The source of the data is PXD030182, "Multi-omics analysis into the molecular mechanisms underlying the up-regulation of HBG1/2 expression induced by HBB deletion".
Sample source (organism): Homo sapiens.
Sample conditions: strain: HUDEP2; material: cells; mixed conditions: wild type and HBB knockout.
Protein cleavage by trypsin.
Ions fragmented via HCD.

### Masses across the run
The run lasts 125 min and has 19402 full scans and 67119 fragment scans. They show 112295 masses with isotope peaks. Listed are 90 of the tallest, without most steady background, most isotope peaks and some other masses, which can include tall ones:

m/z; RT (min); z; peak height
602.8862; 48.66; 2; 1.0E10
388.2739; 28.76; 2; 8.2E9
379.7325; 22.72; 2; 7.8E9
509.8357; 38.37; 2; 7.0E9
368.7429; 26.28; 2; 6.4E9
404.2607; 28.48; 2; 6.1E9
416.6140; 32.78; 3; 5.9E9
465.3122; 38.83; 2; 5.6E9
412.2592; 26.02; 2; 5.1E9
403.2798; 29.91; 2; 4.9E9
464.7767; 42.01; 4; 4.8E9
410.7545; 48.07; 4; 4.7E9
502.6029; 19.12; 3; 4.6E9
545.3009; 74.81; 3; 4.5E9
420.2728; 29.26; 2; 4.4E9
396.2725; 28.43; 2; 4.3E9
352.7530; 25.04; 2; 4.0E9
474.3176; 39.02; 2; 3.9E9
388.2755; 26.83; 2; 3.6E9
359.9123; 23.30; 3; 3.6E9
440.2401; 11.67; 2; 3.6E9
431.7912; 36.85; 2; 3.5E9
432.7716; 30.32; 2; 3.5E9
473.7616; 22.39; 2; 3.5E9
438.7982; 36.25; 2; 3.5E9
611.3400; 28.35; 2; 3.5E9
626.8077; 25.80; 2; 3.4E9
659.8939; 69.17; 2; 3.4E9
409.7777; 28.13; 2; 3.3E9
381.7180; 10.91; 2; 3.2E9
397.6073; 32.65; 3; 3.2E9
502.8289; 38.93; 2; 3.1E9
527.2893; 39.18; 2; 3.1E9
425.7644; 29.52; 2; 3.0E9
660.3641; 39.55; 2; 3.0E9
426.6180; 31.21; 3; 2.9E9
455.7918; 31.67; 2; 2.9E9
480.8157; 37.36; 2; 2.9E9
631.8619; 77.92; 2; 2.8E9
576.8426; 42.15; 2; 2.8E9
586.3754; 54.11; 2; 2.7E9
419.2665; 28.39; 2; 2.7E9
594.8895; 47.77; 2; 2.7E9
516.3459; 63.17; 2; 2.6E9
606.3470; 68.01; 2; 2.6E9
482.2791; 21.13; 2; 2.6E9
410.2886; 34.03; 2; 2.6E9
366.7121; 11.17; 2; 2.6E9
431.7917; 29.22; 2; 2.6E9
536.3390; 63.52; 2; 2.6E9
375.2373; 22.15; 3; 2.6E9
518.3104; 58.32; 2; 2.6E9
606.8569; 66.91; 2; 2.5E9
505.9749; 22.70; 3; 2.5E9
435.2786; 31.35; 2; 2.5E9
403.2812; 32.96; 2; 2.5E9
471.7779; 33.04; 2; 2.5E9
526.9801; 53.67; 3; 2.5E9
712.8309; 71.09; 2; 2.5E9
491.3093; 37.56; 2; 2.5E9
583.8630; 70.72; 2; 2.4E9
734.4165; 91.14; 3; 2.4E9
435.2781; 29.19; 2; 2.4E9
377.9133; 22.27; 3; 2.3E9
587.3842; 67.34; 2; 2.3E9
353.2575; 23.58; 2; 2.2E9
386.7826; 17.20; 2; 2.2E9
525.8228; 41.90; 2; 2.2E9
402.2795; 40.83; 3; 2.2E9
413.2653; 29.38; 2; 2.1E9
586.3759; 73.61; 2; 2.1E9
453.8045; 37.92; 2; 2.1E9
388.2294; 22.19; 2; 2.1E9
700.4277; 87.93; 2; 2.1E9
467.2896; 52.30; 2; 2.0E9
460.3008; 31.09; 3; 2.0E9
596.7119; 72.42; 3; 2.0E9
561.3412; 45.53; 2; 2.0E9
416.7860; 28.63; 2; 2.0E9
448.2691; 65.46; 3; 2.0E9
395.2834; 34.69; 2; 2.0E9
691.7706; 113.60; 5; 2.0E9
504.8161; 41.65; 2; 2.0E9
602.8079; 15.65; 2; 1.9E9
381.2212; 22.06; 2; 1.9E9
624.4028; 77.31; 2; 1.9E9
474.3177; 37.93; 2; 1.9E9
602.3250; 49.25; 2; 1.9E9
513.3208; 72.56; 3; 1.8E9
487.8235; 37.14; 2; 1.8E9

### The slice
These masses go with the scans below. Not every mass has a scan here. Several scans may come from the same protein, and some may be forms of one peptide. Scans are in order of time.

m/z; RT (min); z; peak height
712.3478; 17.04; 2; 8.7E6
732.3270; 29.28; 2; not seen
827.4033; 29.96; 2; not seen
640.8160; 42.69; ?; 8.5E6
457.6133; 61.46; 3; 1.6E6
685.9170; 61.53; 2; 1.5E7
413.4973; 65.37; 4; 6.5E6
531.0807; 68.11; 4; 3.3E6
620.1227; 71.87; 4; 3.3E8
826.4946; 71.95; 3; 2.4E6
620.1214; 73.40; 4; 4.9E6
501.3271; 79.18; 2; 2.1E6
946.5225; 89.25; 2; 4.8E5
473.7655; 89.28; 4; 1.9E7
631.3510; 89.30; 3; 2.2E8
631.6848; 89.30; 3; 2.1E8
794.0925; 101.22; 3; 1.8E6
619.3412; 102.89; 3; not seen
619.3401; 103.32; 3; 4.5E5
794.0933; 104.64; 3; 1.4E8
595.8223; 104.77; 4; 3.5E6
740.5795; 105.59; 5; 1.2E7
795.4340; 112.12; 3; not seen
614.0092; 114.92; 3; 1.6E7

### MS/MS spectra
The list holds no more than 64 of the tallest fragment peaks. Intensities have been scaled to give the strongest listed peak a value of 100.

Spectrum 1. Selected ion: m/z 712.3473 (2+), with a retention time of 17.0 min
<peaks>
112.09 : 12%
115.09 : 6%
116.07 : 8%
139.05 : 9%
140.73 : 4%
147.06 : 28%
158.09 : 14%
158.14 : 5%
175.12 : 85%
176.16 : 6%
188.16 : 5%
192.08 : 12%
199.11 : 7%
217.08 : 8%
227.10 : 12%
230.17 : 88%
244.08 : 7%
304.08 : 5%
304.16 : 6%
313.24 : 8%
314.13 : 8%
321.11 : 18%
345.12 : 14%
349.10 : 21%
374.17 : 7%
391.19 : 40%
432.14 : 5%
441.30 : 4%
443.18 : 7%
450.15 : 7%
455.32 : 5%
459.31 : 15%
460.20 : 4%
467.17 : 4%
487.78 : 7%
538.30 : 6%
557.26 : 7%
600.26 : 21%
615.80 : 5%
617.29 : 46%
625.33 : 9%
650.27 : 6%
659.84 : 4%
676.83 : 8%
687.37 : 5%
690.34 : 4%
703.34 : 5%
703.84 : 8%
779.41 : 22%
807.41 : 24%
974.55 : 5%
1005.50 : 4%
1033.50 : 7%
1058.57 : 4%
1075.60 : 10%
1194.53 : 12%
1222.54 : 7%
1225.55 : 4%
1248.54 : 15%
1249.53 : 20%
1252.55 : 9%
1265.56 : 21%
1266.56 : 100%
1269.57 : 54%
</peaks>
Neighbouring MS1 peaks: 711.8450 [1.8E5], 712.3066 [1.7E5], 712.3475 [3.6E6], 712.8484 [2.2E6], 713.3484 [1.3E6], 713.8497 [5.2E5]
Peptide: C[+71.0371]C[+71.0371]TK[+229.1629]PESER
Match probability: 0.90
Next best: -
From: Albumin (ALB, P02769, Bos taurus), a common contaminant
What each peak is: 230.17 (tag ion); 175.12 (y1); 617.29 (y5); 391.19 (y3); 147.06 (a1); 807.41 (b4); 779.41 (a4); 600.26 (y5-NH3); 349.10 (b2); 321.11 (a2); 459.31 (internal-TK[+229.1629]); 158.09 (y1-NH3); 227.10 (internal-PE); 112.09 (immonium R-NH3); 1075.60 (y7); 625.33 (y8++); 217.08 (internal-ES); 703.84 (precursor-NH3++); 314.13 (internal-PES); 199.11 (internal-PE-CO); 443.18 (internal-PESE); 374.17 (y3-NH3); 450.15 (b3); 487.78 (y6++); 1033.50 (b6); 304.16 (y2); 538.30 (y7++); 455.32 (internal-K[+229.1629]P); 703.34 (precursor-H2O++); 974.55 (y6); 432.14 (b3-H2O); 1005.50 (a6); 1058.57 (y7-NH3); 441.30 (internal-TK[+229.1629]-H2O)

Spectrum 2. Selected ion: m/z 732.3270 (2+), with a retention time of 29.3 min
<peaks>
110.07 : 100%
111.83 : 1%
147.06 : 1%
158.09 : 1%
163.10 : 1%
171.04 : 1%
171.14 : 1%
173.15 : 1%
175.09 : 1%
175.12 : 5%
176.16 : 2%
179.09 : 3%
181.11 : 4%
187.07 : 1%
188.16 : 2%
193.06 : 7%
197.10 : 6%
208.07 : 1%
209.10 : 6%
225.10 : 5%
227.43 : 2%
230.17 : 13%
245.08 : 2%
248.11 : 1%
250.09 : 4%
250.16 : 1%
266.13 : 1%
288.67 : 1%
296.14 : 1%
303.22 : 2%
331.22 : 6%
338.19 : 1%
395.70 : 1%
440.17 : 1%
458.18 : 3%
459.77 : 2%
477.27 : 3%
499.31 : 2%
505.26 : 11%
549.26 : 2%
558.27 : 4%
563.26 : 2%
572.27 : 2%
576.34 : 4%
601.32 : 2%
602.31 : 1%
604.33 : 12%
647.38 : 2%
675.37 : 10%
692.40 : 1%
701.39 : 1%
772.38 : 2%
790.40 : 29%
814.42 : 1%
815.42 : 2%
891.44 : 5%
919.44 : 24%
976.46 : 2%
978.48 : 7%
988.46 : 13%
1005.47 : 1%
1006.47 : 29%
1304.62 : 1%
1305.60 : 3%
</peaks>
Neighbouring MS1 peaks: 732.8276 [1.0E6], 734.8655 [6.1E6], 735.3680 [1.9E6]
Peptide: [+229.1629]-TC[+71.0371]VADESHAGC[+71.0371]
Match probability: 0.90
Next best: -
From: Albumin (ALB, P02769, Bos taurus), a common contaminant
What each peak is: 110.07 (immonium H); 790.40 (b5); 1006.47 (b7); 919.44 (b6); 988.46 (b7-H2O); 230.17 (tag ion); 604.33 (b3); 505.26 (b2); 675.37 (b4); 193.06 (y1); 978.48 (a7); 331.22 (b1); 209.10 (internal-HA); 197.10 (internal-SH-CO); 225.10 (internal-SH); 891.44 (a6); 250.09 (y2); 576.34 (a3); 181.11 (internal-HA-CO); 458.18 (y4); 477.27 (a2); 245.08 (internal-DE); 572.27 (b8++); 563.26 (b8-H2O++); 303.22 (a1); 647.38 (a4); 772.38 (b5-H2O); 266.13 (internal-HAG); 296.14 (internal-SHA); 187.07 (internal-AD); 440.17 (y4-H2O)

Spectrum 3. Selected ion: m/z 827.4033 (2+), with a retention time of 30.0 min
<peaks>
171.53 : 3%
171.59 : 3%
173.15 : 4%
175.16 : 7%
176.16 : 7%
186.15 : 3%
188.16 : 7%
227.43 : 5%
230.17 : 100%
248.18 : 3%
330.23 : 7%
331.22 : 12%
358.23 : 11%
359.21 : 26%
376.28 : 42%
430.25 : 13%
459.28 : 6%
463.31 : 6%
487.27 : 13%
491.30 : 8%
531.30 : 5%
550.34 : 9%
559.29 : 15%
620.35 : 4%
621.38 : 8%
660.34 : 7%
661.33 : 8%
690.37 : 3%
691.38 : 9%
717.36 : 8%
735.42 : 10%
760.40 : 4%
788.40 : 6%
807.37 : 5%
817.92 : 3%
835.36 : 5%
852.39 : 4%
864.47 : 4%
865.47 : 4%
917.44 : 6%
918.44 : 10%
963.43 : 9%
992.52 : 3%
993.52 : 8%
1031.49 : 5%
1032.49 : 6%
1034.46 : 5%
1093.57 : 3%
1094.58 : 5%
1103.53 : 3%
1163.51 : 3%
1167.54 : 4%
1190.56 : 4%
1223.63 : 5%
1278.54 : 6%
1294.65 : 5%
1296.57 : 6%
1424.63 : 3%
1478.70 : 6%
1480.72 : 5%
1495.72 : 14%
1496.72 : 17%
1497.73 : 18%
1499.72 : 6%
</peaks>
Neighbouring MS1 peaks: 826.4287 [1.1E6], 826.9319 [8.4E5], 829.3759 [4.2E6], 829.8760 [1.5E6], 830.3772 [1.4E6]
Peptide: [+229.1629]-QEC[+71.0371]C[+71.0371]QAEDK[+229.1629]
Match probability: 0.90
Next best: -
From: Albumin (ALB, P02769, Bos taurus), a common contaminant
What each peak is: 230.17 (tag ion); 376.28 (y1); 487.27 (b2); 358.23 (b1); 691.38 (y4); 963.43 (b5); 491.30 (y2); 330.23 (a1); 1278.54 (b8); 1296.57 (y8); 459.28 (a2); 1034.46 (b6); 835.36 (b4); 807.37 (a4); 1167.54 (y7); 620.35 (y3); 1163.51 (b7)

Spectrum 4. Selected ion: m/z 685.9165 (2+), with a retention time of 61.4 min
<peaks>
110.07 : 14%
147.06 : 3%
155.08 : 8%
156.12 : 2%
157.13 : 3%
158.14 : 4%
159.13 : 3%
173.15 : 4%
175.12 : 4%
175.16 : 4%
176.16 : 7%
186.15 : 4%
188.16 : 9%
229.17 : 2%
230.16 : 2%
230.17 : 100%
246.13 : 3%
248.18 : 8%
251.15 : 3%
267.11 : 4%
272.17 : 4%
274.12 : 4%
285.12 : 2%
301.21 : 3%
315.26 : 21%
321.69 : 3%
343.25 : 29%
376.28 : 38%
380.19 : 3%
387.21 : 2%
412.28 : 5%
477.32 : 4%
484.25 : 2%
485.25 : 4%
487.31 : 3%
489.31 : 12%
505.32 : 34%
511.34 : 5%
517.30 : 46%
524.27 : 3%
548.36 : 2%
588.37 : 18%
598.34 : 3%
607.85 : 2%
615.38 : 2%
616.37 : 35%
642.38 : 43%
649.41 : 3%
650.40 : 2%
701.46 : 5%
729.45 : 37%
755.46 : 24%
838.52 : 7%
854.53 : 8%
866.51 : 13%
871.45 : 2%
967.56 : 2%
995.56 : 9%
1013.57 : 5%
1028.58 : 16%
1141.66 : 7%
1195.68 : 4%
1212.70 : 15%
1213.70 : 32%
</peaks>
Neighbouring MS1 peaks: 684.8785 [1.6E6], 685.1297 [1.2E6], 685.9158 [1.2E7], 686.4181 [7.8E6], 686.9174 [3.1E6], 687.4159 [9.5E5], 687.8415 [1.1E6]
Peptide: [+229.1629]-LC[+71.0371]VLHEK[+229.1629]
Match probability: 0.90
Next best: -
From: Albumin (ALB, P02769, Bos taurus), a common contaminant
What each peak is: 230.17 (tag ion); 517.30 (b2); 642.38 (y3); 376.28 (y1); 729.45 (b4); 616.37 (b3); 505.32 (y2); 343.25 (b1); 755.46 (y4); 315.26 (a1); 588.37 (a3); 1028.58 (y6); 110.07 (immonium H); 866.51 (b5); 489.31 (a2); 995.56 (b6); 854.53 (y5); 838.52 (a5); 701.46 (a4); 274.12 (internal-C[+71.0371]V); 267.11 (internal-HE); 246.13 (internal-C[+71.0371]V-CO); 487.31 (y2-H2O); 380.19 (internal-LHE); 251.15 (internal-LH); 524.27 (internal-C[+71.0371]VLH); 387.21 (internal-C[+71.0371]VL); 967.56 (a6)

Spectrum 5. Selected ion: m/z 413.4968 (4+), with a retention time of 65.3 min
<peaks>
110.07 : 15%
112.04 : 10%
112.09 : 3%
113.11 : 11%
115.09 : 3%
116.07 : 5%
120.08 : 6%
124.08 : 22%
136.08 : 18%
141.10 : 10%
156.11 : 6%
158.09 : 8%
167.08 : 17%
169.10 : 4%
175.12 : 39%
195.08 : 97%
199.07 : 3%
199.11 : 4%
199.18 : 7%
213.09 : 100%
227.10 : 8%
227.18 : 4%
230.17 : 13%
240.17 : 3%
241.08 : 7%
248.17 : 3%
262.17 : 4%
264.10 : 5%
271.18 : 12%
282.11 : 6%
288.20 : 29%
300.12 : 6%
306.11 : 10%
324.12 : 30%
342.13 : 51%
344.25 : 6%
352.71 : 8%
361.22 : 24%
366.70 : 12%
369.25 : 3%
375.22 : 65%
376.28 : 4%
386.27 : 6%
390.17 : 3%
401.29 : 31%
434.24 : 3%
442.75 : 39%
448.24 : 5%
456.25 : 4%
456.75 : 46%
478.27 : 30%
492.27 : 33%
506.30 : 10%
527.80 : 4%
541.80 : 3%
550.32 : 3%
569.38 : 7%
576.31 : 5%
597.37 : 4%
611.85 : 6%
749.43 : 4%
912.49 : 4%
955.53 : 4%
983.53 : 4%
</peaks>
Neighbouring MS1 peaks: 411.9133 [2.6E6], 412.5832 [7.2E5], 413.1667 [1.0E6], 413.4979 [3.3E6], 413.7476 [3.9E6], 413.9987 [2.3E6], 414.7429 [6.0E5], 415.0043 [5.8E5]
Peptide: (+229.16)-RHPEYAVS(-18.01)VLLR
Match probability: 0.90
Next best: -
From: Albumin (ALB, P02769, Bos taurus), a common contaminant
What each peak is: 375.22 (b4++); 456.75 (b5++); 175.12 (y1); 492.27 (b6++); 401.29 (y3); 288.20 (y2); 136.08 (immonium Y); 110.07 (immonium H); 230.17 (tag ion); 366.70 (b4-NH3++); 271.18 (y2-NH3); 506.30 (b2-NH3); 158.09 (y1-NH3); 569.38 (y5); 386.27 (b1); 576.31 (b8++); 448.24 (b5-NH3++); 749.43 (b4); 983.53 (b6); 262.17 (b2++); 955.53 (a6); 912.49 (b5); 541.80 (b7++); 112.09 (immonium R-NH3); 390.17 (internal-PEY)

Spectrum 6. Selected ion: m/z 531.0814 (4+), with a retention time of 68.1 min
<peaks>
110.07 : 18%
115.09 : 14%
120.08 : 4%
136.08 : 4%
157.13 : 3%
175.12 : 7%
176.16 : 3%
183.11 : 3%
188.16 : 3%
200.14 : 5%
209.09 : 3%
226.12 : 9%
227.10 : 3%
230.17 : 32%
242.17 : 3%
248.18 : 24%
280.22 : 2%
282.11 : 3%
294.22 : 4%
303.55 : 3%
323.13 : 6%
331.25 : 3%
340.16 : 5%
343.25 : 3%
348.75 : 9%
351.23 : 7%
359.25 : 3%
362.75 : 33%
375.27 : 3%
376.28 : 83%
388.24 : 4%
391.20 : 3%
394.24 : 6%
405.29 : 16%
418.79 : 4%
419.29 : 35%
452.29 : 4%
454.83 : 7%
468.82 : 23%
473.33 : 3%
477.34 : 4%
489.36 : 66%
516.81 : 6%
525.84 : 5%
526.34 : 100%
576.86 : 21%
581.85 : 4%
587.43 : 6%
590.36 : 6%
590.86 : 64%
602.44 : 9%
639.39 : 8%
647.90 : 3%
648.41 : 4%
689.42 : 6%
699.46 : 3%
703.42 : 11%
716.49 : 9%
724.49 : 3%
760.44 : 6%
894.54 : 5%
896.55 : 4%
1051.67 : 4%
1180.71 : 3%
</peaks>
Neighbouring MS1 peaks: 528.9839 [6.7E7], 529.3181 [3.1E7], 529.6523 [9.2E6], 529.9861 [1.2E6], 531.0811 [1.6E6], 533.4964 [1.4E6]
Peptide: (+229.16)-K(+229.16)HLVDEPQNLIK(+229.16)
Match probability: 0.99
Next best: -
From: Albumin (ALB, P02769, Bos taurus), a common contaminant
What each peak is: 526.34 (b5++); 376.28 (y1); 489.36 (y2); 590.86 (b6++); 419.29 (b3++); 362.75 (b2++); 230.17 (tag ion); 468.82 (b4++); 110.07 (immonium H); 703.42 (b8++); 716.49 (y4); 602.44 (y3); 226.12 (internal-PQ); 639.39 (b7++); 351.23 (b5+++); 394.24 (b6+++); 587.43 (b1); 760.44 (b9++); 340.16 (internal-PQN); 581.85 (b6-H2O++); 1051.67 (b5); 294.22 (b1++); 1180.71 (b6); 724.49 (b2); 699.46 (y4-NH3); 209.09 (internal-EP-H2O); 227.10 (internal-EP); 242.17 (b2+++); 359.25 (y1-NH3)

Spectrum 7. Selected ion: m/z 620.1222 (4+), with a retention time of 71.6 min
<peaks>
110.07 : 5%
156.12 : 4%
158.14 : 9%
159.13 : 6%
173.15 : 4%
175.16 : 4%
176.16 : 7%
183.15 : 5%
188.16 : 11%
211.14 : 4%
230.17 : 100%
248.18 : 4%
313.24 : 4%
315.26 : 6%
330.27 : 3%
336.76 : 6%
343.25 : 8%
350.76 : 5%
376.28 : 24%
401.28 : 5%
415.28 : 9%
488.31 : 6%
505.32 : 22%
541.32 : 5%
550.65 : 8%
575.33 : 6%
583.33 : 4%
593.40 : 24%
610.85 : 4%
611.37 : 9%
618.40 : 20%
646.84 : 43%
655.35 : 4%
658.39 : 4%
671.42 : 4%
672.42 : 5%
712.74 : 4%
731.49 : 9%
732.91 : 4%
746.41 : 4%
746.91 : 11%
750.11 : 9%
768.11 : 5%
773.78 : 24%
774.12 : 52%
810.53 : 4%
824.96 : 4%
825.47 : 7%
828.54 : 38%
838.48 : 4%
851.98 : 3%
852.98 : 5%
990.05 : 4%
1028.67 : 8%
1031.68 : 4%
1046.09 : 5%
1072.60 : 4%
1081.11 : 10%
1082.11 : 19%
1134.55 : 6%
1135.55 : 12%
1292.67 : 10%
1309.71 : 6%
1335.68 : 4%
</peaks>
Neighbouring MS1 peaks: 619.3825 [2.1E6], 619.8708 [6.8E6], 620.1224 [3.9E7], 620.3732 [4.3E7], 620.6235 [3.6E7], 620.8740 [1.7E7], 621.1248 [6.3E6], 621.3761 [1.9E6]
Peptide: [+229.1629]-LK[+229.1629]EC[+71.0371]C[+71.0371]DK[+229.1629]PLLEK[+229.1629]
Match probability: 0.90
Next best: -
From: Albumin (ALB, P02769, Bos taurus), a common contaminant
What each peak is: 230.17 (tag ion); 646.84 (b6++); 828.54 (y5); 593.40 (y6++); 376.28 (y1); 505.32 (y2); 618.40 (y3); 1292.67 (b6); 415.28 (b3++); 731.49 (y4); 550.65 (b7+++); 343.25 (b1); 825.47 (b7++); 315.26 (a1); 350.76 (b2++); 658.39 (b10+++); 810.53 (y5-H2O); 824.96 (y9++)

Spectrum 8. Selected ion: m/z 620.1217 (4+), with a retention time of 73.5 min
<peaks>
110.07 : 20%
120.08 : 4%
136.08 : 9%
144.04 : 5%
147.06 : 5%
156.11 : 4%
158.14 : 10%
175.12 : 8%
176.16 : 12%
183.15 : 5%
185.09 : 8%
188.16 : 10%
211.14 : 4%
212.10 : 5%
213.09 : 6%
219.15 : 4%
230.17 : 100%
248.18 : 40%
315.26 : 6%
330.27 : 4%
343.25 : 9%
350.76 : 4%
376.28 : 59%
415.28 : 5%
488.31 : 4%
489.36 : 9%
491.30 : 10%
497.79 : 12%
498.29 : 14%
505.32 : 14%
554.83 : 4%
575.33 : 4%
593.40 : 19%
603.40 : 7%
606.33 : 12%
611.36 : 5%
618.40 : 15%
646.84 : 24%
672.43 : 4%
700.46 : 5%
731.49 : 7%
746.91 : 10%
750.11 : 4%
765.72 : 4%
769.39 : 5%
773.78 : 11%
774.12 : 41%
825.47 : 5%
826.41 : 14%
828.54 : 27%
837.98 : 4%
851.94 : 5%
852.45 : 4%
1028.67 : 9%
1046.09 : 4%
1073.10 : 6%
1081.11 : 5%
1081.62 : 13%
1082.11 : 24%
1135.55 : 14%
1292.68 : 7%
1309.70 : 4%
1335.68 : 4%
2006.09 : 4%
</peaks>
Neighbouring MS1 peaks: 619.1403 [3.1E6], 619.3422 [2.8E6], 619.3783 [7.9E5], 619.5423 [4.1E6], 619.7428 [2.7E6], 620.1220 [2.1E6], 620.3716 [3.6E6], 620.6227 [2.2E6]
Same precursor as scan 7, but 2 min later. The peaks in common include scan 7's b6++, b7++, y1, y2, y3, y4, y5 and y6++.
Peptide: [+229.1629]-LK[+229.1629]EC[+71.0371]C[+71.0371]DK[+229.1629]PLLEK[+229.1629]
Match probability: 0.90
Next best: -
From: Albumin (ALB, P02769, Bos taurus), a common contaminant
What each peak is: 230.17 (tag ion); 376.28 (y1); 828.54 (y5); 646.84 (b6++); 593.40 (y6++); 618.40 (y3); 505.32 (y2); 343.25 (b1); 1292.68 (b6); 731.49 (y4); 315.26 (a1); 415.28 (b3++); 825.47 (b7++); 350.76 (b2++)

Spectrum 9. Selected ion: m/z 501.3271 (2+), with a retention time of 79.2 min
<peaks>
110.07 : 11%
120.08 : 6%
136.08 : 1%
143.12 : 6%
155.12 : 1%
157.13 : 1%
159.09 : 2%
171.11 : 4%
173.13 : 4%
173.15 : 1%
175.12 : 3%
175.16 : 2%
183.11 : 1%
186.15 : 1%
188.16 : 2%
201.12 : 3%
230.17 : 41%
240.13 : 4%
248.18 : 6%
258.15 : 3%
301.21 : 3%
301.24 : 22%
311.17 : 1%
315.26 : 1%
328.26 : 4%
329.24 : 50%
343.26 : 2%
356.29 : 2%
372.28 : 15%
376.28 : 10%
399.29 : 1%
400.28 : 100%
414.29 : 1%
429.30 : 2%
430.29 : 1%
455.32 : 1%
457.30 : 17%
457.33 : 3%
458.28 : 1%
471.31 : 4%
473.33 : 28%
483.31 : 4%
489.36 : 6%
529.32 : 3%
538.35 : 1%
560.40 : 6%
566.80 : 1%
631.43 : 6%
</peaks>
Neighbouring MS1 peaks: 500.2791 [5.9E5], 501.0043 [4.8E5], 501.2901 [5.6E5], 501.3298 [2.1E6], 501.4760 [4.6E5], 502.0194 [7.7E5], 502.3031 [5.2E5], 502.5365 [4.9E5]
Peptide: not identified

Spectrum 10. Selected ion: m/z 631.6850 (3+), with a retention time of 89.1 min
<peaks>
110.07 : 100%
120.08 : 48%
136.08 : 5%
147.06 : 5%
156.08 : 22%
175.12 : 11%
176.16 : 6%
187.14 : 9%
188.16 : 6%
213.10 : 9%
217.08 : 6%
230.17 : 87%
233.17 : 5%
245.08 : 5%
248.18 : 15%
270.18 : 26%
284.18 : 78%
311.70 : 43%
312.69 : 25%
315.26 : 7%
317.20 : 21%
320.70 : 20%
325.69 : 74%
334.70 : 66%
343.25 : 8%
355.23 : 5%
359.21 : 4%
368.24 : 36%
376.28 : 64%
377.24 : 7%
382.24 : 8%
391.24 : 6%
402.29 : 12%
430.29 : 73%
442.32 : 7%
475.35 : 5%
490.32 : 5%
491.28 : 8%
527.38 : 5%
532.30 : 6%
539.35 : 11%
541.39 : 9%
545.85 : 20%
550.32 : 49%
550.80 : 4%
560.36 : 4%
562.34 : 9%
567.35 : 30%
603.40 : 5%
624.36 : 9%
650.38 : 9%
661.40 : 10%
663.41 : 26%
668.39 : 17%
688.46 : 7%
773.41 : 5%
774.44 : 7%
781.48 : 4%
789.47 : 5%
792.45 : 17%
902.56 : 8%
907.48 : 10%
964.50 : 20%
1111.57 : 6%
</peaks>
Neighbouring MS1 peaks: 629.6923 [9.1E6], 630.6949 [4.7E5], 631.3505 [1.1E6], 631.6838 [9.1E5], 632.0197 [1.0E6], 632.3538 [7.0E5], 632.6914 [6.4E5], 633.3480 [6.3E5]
Peptide: [+229.1629]-SLHTLFGDELC[+71.0371]K[+229.1629] as its M+1 isotope
Match probability: 0.90
Next best: -
From: Albumin (ALB, P02769, Bos taurus), a common contaminant
What each peak is: 110.07 (immonium H); 230.17 (tag ion); 284.18 (b3++); 325.69 (b4-H2O++); 430.29 (b2); 334.70 (b4++); 376.28 (y1); 550.32 (y2); 120.08 (immonium F); 567.35 (b3); 663.41 (y3); 317.20 (b1); 964.50 (y6); 792.45 (y4); 668.39 (b4); 402.29 (a2); 539.35 (a3); 907.48 (y5); 650.38 (b4-H2O); 382.24 (b5-H2O++); 774.44 (y4-H2O); 391.24 (b5++); 217.08 (internal-DE-CO); 1111.57 (y7); 245.08 (internal-DE); 550.80 (b8++); 781.48 (b5)

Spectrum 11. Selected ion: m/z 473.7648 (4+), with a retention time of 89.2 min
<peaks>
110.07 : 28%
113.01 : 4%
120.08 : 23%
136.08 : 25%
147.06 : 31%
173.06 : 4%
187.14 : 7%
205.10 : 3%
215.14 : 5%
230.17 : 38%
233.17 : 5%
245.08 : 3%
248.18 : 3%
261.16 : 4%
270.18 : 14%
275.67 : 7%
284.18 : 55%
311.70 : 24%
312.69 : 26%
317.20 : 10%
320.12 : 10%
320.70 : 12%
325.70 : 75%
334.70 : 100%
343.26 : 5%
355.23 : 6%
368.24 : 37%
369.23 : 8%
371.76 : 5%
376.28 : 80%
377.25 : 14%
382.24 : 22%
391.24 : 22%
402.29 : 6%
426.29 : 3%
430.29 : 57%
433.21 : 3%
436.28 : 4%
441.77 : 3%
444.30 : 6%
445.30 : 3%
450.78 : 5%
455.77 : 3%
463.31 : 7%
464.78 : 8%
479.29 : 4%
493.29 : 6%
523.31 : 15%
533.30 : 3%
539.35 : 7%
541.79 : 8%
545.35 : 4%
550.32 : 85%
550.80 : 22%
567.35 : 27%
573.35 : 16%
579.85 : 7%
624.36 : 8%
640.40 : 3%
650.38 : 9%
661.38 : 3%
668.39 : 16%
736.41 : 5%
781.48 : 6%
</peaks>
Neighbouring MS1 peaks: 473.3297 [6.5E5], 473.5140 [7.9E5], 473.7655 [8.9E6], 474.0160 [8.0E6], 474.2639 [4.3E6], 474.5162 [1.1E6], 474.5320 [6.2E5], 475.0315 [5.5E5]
Peptide: [+229.1629]-SLHTLFGDELC[+71.0371]K[+229.1629]
Match probability: 0.90
Next best: -
From: Albumin (ALB, P02769, Bos taurus), a common contaminant
What each peak is: 334.70 (b4++); 550.32 (y2); 376.28 (y1); 325.70 (b4-H2O++); 430.29 (b2); 284.18 (b3++); 230.17 (tag ion); 110.07 (immonium H); 567.35 (b3); 120.08 (immonium F); 391.24 (b5++); 382.24 (b5-H2O++); 550.80 (b8++); 668.39 (b4); 320.12 (internal-FGD); 317.20 (b1); 650.38 (b4-H2O); 541.79 (b8-H2O++); 464.78 (b6++); 539.35 (a3); 275.67 (y2++); 187.14 (internal-TL-CO); 402.29 (a2); 781.48 (b5); 493.29 (b7++); 233.17 (internal-LF-CO); 215.14 (internal-TL); 173.06 (internal-GD); 261.16 (internal-LF); 640.40 (a4); 245.08 (internal-DE); 433.21 (internal-LFGD); 455.77 (b6-H2O++); 533.30 (y2-NH3); 205.10 (internal-FG)

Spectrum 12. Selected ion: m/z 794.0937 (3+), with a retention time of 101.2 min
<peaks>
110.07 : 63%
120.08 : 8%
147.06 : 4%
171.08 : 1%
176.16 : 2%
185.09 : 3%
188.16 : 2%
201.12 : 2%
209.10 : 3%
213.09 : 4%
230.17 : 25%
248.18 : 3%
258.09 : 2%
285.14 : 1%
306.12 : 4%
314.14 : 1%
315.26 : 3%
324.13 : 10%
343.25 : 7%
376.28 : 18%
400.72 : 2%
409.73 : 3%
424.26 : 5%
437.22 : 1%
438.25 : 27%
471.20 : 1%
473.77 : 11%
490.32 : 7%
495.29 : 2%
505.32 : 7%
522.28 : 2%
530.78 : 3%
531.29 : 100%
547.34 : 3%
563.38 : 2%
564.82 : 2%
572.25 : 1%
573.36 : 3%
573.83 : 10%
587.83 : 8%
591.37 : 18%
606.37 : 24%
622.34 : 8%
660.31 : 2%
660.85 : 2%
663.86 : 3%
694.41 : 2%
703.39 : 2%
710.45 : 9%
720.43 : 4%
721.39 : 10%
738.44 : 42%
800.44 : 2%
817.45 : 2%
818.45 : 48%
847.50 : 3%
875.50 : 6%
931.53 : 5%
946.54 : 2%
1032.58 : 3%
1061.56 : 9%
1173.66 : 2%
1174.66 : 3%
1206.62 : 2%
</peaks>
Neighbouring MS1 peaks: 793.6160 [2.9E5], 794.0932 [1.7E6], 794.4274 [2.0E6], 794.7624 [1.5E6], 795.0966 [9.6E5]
Peptide: [+229.1629]-LFTFHADIC[+71.0371]TLPDTEK[+229.1629]
Match probability: 0.90
Next best: -
From: Albumin (ALB, P02769, Bos taurus), a common contaminant
What each peak is: 531.29 (b7++); 110.07 (immonium H); 818.45 (y5); 738.44 (b4); 438.25 (b5++); 230.17 (tag ion); 606.37 (y3); 376.28 (y1); 591.37 (b3); 473.77 (b6++); 721.39 (y4); 324.13 (internal-HAD); 710.45 (a4); 1061.56 (b7); 120.08 (immonium F); 587.83 (b8++); 343.25 (b1); 490.32 (b2); 505.32 (y2); 875.50 (b5); 931.53 (y6); 213.09 (internal-PD); 720.43 (b4-H2O); 573.36 (b3-H2O); 409.73 (y5++); 209.10 (internal-HA); 185.09 (internal-PD-CO); 315.26 (a1); 1174.66 (b8); 847.50 (a5); 1032.58 (y7); 800.44 (y5-H2O); 946.54 (b6); 522.28 (b7-H2O++); 400.72 (y5-H2O++); 563.38 (a3); 1206.62 (y8); 703.39 (y4-H2O); 437.22 (internal-HADI); 471.20 (internal-FHAD); 285.14 (internal-FH); 314.14 (internal-PDT)

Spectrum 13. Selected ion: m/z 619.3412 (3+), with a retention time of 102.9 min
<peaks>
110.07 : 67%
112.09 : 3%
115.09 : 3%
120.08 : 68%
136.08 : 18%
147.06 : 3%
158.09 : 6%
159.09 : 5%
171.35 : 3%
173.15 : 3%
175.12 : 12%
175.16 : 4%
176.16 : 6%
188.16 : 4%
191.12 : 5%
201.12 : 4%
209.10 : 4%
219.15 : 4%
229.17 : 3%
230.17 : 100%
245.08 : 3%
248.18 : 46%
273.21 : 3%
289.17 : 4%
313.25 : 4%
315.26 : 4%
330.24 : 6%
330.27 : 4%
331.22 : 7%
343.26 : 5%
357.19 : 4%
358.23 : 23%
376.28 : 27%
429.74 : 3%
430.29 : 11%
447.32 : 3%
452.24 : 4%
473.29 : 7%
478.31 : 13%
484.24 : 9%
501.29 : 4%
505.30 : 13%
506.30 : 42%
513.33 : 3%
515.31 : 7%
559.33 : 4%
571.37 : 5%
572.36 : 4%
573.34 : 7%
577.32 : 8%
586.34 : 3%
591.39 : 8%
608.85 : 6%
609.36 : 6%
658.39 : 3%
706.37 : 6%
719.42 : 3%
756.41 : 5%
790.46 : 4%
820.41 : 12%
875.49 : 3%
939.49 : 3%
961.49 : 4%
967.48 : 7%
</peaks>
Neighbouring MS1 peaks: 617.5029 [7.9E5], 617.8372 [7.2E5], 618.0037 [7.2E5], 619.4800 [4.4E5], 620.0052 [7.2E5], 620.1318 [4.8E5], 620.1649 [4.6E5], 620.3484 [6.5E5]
Peptide: (+229.16)-TVM(+15.99)ENFVAFVD(-18.01)K(+229.16)
Match probability: 0.90
Next best: -
From: Albumin (ALB, P02769, Bos taurus), a common contaminant
What each peak is: 230.17 (tag ion); 120.08 (immonium F); 376.28 (y1); 820.41 (b5); 430.29 (b2); 577.32 (b3); 473.29 (y2); 967.48 (b6); 331.22 (b1); 706.37 (b4); 756.41 (b5-CH4SO); 790.46 (y5); 572.36 (y3)

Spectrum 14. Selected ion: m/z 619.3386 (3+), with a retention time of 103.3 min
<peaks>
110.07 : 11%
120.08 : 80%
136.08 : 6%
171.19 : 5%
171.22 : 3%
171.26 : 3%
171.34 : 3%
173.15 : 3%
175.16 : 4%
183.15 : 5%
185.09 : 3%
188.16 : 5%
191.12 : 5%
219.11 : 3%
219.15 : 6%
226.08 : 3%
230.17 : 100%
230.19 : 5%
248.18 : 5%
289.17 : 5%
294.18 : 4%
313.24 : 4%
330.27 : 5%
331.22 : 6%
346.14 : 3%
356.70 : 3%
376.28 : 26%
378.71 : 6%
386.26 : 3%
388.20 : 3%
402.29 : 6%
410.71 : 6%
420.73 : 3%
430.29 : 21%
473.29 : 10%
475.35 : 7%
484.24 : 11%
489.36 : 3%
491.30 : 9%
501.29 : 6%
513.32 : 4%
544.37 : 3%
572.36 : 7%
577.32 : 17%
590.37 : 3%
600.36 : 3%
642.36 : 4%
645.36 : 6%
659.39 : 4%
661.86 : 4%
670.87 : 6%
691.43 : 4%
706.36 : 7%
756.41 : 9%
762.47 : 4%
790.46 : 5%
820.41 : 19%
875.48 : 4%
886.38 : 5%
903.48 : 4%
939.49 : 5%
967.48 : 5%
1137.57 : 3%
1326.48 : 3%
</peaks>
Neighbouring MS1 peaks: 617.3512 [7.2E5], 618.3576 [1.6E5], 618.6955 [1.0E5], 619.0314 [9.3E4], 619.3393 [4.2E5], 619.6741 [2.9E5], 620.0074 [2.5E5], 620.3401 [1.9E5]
Same neutral mass and time as scan 13, whose b2, b3, b4, b5, b6, y2, y3 and y5 recur. So it is probably the same peptide, although on its own this scan gives no match.
Peptide: no reliable match

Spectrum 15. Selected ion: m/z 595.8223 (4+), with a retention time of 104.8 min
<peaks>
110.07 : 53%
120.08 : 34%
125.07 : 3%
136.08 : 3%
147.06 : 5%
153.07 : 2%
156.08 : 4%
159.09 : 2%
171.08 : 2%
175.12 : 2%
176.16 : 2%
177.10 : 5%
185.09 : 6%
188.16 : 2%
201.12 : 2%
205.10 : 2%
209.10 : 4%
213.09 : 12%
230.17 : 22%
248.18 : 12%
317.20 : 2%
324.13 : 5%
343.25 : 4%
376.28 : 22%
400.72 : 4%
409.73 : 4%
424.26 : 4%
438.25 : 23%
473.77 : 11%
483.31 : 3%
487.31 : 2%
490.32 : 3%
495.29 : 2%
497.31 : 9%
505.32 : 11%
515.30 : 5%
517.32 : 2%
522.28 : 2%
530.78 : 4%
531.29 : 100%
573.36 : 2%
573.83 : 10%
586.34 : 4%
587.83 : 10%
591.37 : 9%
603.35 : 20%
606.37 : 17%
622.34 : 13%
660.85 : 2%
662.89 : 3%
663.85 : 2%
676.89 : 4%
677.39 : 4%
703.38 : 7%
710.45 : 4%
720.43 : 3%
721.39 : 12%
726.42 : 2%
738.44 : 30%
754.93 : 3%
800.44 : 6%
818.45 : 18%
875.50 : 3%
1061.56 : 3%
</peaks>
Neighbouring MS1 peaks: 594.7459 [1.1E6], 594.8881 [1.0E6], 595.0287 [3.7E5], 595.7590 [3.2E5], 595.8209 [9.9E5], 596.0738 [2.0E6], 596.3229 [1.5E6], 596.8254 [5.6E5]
Same neutral mass as scan 12, in a different charge state, but 4 min later. Shared peaks include scan 12's b7++, b8++, y1, y2, y3, y4, y5 and y5++.
Peptide: [+229.1629]-LFTFHADIC[+71.0371]TLPDTEK[+229.1629]
Match probability: 0.90
Next best: -
From: Albumin (ALB, P02769, Bos taurus), a common contaminant
What each peak is: 531.29 (b7++); 110.07 (immonium H); 120.08 (immonium F); 738.44 (b4); 438.25 (b5++); 230.17 (tag ion); 376.28 (y1); 818.45 (y5); 606.37 (y3); 213.09 (internal-PD); 721.39 (y4); 473.77 (b6++); 505.32 (y2); 587.83 (b8++); 591.37 (b3); 703.38 (y4-H2O); 800.44 (y5-H2O); 185.09 (internal-PD-CO); 324.13 (internal-HAD); 409.73 (y5++); 400.72 (y5-H2O++); 343.25 (b1); 710.45 (a4); 209.10 (internal-HA); 875.50 (b5); 720.43 (b4-H2O); 1061.56 (b7); 490.32 (b2); 487.31 (y2-H2O); 573.36 (b3-H2O); 522.28 (b7-H2O++)

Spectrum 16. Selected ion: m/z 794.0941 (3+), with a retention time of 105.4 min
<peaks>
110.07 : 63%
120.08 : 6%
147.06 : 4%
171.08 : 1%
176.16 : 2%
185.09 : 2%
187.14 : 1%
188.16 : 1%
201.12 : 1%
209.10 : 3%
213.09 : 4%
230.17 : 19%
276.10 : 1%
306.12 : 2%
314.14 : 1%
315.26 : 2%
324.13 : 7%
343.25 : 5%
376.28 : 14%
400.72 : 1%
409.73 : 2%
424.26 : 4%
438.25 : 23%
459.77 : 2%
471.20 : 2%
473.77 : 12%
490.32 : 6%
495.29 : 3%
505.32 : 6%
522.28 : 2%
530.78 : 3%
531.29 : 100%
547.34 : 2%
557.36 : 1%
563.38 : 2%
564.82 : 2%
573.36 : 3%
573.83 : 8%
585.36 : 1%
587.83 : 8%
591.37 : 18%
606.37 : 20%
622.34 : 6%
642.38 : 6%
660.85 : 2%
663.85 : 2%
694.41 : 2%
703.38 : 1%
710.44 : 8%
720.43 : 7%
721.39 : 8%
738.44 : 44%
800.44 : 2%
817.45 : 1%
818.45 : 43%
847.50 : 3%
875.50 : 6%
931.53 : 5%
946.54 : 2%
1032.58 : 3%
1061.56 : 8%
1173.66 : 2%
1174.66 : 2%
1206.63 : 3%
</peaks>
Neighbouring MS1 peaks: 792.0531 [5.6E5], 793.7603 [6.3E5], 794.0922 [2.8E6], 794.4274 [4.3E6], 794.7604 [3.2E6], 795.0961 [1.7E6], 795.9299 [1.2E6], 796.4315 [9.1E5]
Same neutral mass as scan 15, at another charge. The peaks in common include that scan's b7++, b8++, y1, y2, y3, y4, y5 and y5++.
Peptide: [+229.1629]-LFTFHADIC[+71.0371]TLPDTEK[+229.1629]
Match probability: 0.90
Next best: -
From: Albumin (ALB, P02769, Bos taurus), a common contaminant
What each peak is: 531.29 (b7++); 110.07 (immonium H); 738.44 (b4); 818.45 (y5); 438.25 (b5++); 606.37 (y3); 230.17 (tag ion); 591.37 (b3); 376.28 (y1); 473.77 (b6++); 721.39 (y4); 710.44 (a4); 1061.56 (b7); 587.83 (b8++); 324.13 (internal-HAD); 720.43 (b4-H2O); 505.32 (y2); 120.08 (immonium F); 490.32 (b2); 875.50 (b5); 343.25 (b1); 931.53 (y6); 213.09 (internal-PD); 1032.58 (y7); 847.50 (a5); 573.36 (b3-H2O); 1206.63 (y8); 209.10 (internal-HA); 800.44 (y5-H2O); 315.26 (a1); 185.09 (internal-PD-CO); 409.73 (y5++); 522.28 (b7-H2O++); 1174.66 (b8); 946.54 (b6); 471.20 (internal-FHAD); 563.38 (a3); 703.38 (y4-H2O); 314.14 (internal-PDT); 400.72 (y5-H2O++); 276.10 (internal-C[+71.0371]T)

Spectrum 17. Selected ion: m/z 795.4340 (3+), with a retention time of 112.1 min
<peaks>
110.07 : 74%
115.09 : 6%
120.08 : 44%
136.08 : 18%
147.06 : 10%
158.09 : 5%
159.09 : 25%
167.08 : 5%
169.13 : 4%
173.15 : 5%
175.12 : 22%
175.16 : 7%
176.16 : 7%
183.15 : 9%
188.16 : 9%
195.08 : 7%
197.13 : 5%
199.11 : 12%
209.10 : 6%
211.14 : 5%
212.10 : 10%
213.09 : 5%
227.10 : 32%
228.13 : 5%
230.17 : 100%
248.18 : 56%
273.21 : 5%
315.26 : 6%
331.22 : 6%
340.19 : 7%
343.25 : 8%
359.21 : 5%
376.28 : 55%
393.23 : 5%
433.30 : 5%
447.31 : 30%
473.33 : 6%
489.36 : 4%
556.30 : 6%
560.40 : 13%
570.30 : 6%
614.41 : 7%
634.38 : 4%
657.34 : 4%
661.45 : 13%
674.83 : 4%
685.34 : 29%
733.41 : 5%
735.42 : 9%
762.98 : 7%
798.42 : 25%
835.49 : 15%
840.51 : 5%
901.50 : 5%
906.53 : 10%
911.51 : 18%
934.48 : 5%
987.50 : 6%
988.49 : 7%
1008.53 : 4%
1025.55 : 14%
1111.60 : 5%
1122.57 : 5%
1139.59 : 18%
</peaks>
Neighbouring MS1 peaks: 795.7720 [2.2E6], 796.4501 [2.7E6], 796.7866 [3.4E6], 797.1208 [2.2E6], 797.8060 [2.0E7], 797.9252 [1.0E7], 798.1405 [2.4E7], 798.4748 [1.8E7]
Peptide: [+229.1629]-YYEILNNPELAC[+71.0371]TLAK[+229.1629]
Match probability: 0.90
Next best: -
From: 14-3-3 protein theta (YWHAQ, P27348)
What each peak is: 230.17 (tag ion); 376.28 (y1); 447.31 (y2); 685.34 (b3); 798.42 (b4); 911.51 (b5); 136.08 (immonium Y); 1139.59 (b7); 835.49 (y5); 1025.55 (b6); 560.40 (y3); 661.45 (y4); 906.53 (y6); 340.19 (internal-PEL); 556.30 (b2); 393.23 (b1); 1122.57 (b7-NH3); 1111.60 (a7); 657.34 (a3); 1008.53 (b6-NH3)

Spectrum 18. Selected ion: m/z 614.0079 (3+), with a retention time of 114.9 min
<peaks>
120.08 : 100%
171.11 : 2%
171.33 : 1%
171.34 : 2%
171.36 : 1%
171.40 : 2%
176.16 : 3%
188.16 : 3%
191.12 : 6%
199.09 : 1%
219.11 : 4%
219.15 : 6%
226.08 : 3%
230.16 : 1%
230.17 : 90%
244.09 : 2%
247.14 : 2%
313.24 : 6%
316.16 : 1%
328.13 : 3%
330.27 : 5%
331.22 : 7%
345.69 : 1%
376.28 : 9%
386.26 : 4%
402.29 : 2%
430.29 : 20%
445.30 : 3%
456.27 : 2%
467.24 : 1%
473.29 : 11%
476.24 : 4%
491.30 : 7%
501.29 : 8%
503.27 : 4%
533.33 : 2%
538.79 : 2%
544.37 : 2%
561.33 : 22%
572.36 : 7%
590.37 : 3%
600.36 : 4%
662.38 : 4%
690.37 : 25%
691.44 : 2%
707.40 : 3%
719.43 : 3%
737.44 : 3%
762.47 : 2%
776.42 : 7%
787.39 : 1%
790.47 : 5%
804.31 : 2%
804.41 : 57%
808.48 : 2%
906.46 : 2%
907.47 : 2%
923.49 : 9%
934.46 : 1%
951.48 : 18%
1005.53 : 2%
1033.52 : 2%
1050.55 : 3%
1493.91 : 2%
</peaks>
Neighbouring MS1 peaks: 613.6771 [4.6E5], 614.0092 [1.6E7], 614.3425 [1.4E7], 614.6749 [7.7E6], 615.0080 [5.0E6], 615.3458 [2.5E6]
Peptide: no confident match

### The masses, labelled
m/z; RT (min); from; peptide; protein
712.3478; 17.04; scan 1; C[+71.0371]C[+71.0371]TK[+229.1629]PESER; ALB of Bos taurus, a contaminant
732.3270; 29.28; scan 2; [+229.1629]-TC[+71.0371]VADESHAGC[+71.0371]; ALB of Bos taurus, a contaminant
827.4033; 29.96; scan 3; [+229.1629]-QEC[+71.0371]C[+71.0371]QAEDK[+229.1629]; ALB of Bos taurus, a contaminant
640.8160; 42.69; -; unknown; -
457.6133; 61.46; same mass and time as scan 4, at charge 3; [+229.1629]-LC[+71.0371]VLHEK[+229.1629]; ALB of Bos taurus, a contaminant
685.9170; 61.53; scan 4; [+229.1629]-LC[+71.0371]VLHEK[+229.1629]; ALB of Bos taurus, a contaminant
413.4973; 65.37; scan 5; (+229.16)-RHPEYAVS(-18.01)VLLR; ALB of Bos taurus, a contaminant
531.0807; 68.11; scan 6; (+229.16)-K(+229.16)HLVDEPQNLIK(+229.16); ALB of Bos taurus, a contaminant
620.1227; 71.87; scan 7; [+229.1629]-LK[+229.1629]EC[+71.0371]C[+71.0371]DK[+229.1629]PLLEK[+229.1629]; ALB of Bos taurus, a contaminant
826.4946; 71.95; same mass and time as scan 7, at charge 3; [+229.1629]-LK[+229.1629]EC[+71.0371]C[+71.0371]DK[+229.1629]PLLEK[+229.1629]; ALB of Bos taurus, a contaminant
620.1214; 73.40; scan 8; [+229.1629]-LK[+229.1629]EC[+71.0371]C[+71.0371]DK[+229.1629]PLLEK[+229.1629]; ALB of Bos taurus, a contaminant
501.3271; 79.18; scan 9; unknown; -
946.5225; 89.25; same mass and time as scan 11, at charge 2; [+229.1629]-SLHTLFGDELC[+71.0371]K[+229.1629]; ALB of Bos taurus, a contaminant
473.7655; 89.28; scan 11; [+229.1629]-SLHTLFGDELC[+71.0371]K[+229.1629]; ALB of Bos taurus, a contaminant
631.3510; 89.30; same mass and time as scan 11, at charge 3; [+229.1629]-SLHTLFGDELC[+71.0371]K[+229.1629]; ALB of Bos taurus, a contaminant
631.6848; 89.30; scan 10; [+229.1629]-SLHTLFGDELC[+71.0371]K[+229.1629] as its M+1 isotope; ALB of Bos taurus, a contaminant
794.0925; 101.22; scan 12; [+229.1629]-LFTFHADIC[+71.0371]TLPDTEK[+229.1629]; ALB of Bos taurus, a contaminant
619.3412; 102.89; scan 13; (+229.16)-TVM(+15.99)ENFVAFVD(-18.01)K(+229.16); ALB of Bos taurus, a contaminant
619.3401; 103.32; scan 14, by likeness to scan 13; (+229.16)-TVM(+15.99)ENFVAFVD(-18.01)K(+229.16); ALB of Bos taurus, a contaminant
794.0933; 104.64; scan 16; [+229.1629]-LFTFHADIC[+71.0371]TLPDTEK[+229.1629]; ALB of Bos taurus, a contaminant
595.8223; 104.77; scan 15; [+229.1629]-LFTFHADIC[+71.0371]TLPDTEK[+229.1629]; ALB of Bos taurus, a contaminant
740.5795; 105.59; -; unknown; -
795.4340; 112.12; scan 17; [+229.1629]-YYEILNNPELAC[+71.0371]TLAK[+229.1629]; YWHAQ
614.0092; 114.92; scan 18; unknown; -

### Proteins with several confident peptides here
- Scans 1, 2, 3, 4, 5, 6, 7, 8, 10, 11, 12, 13, 15 and 16: 10 peptides of Albumin (ALB, P02769, Bos taurus), a common contaminant. These scans cover residues 76-86, 89-100, 189-197, 298-309, 360-371, 401-412, 460-468, 483-489, 529-544 and 569-580 of its 607 residues.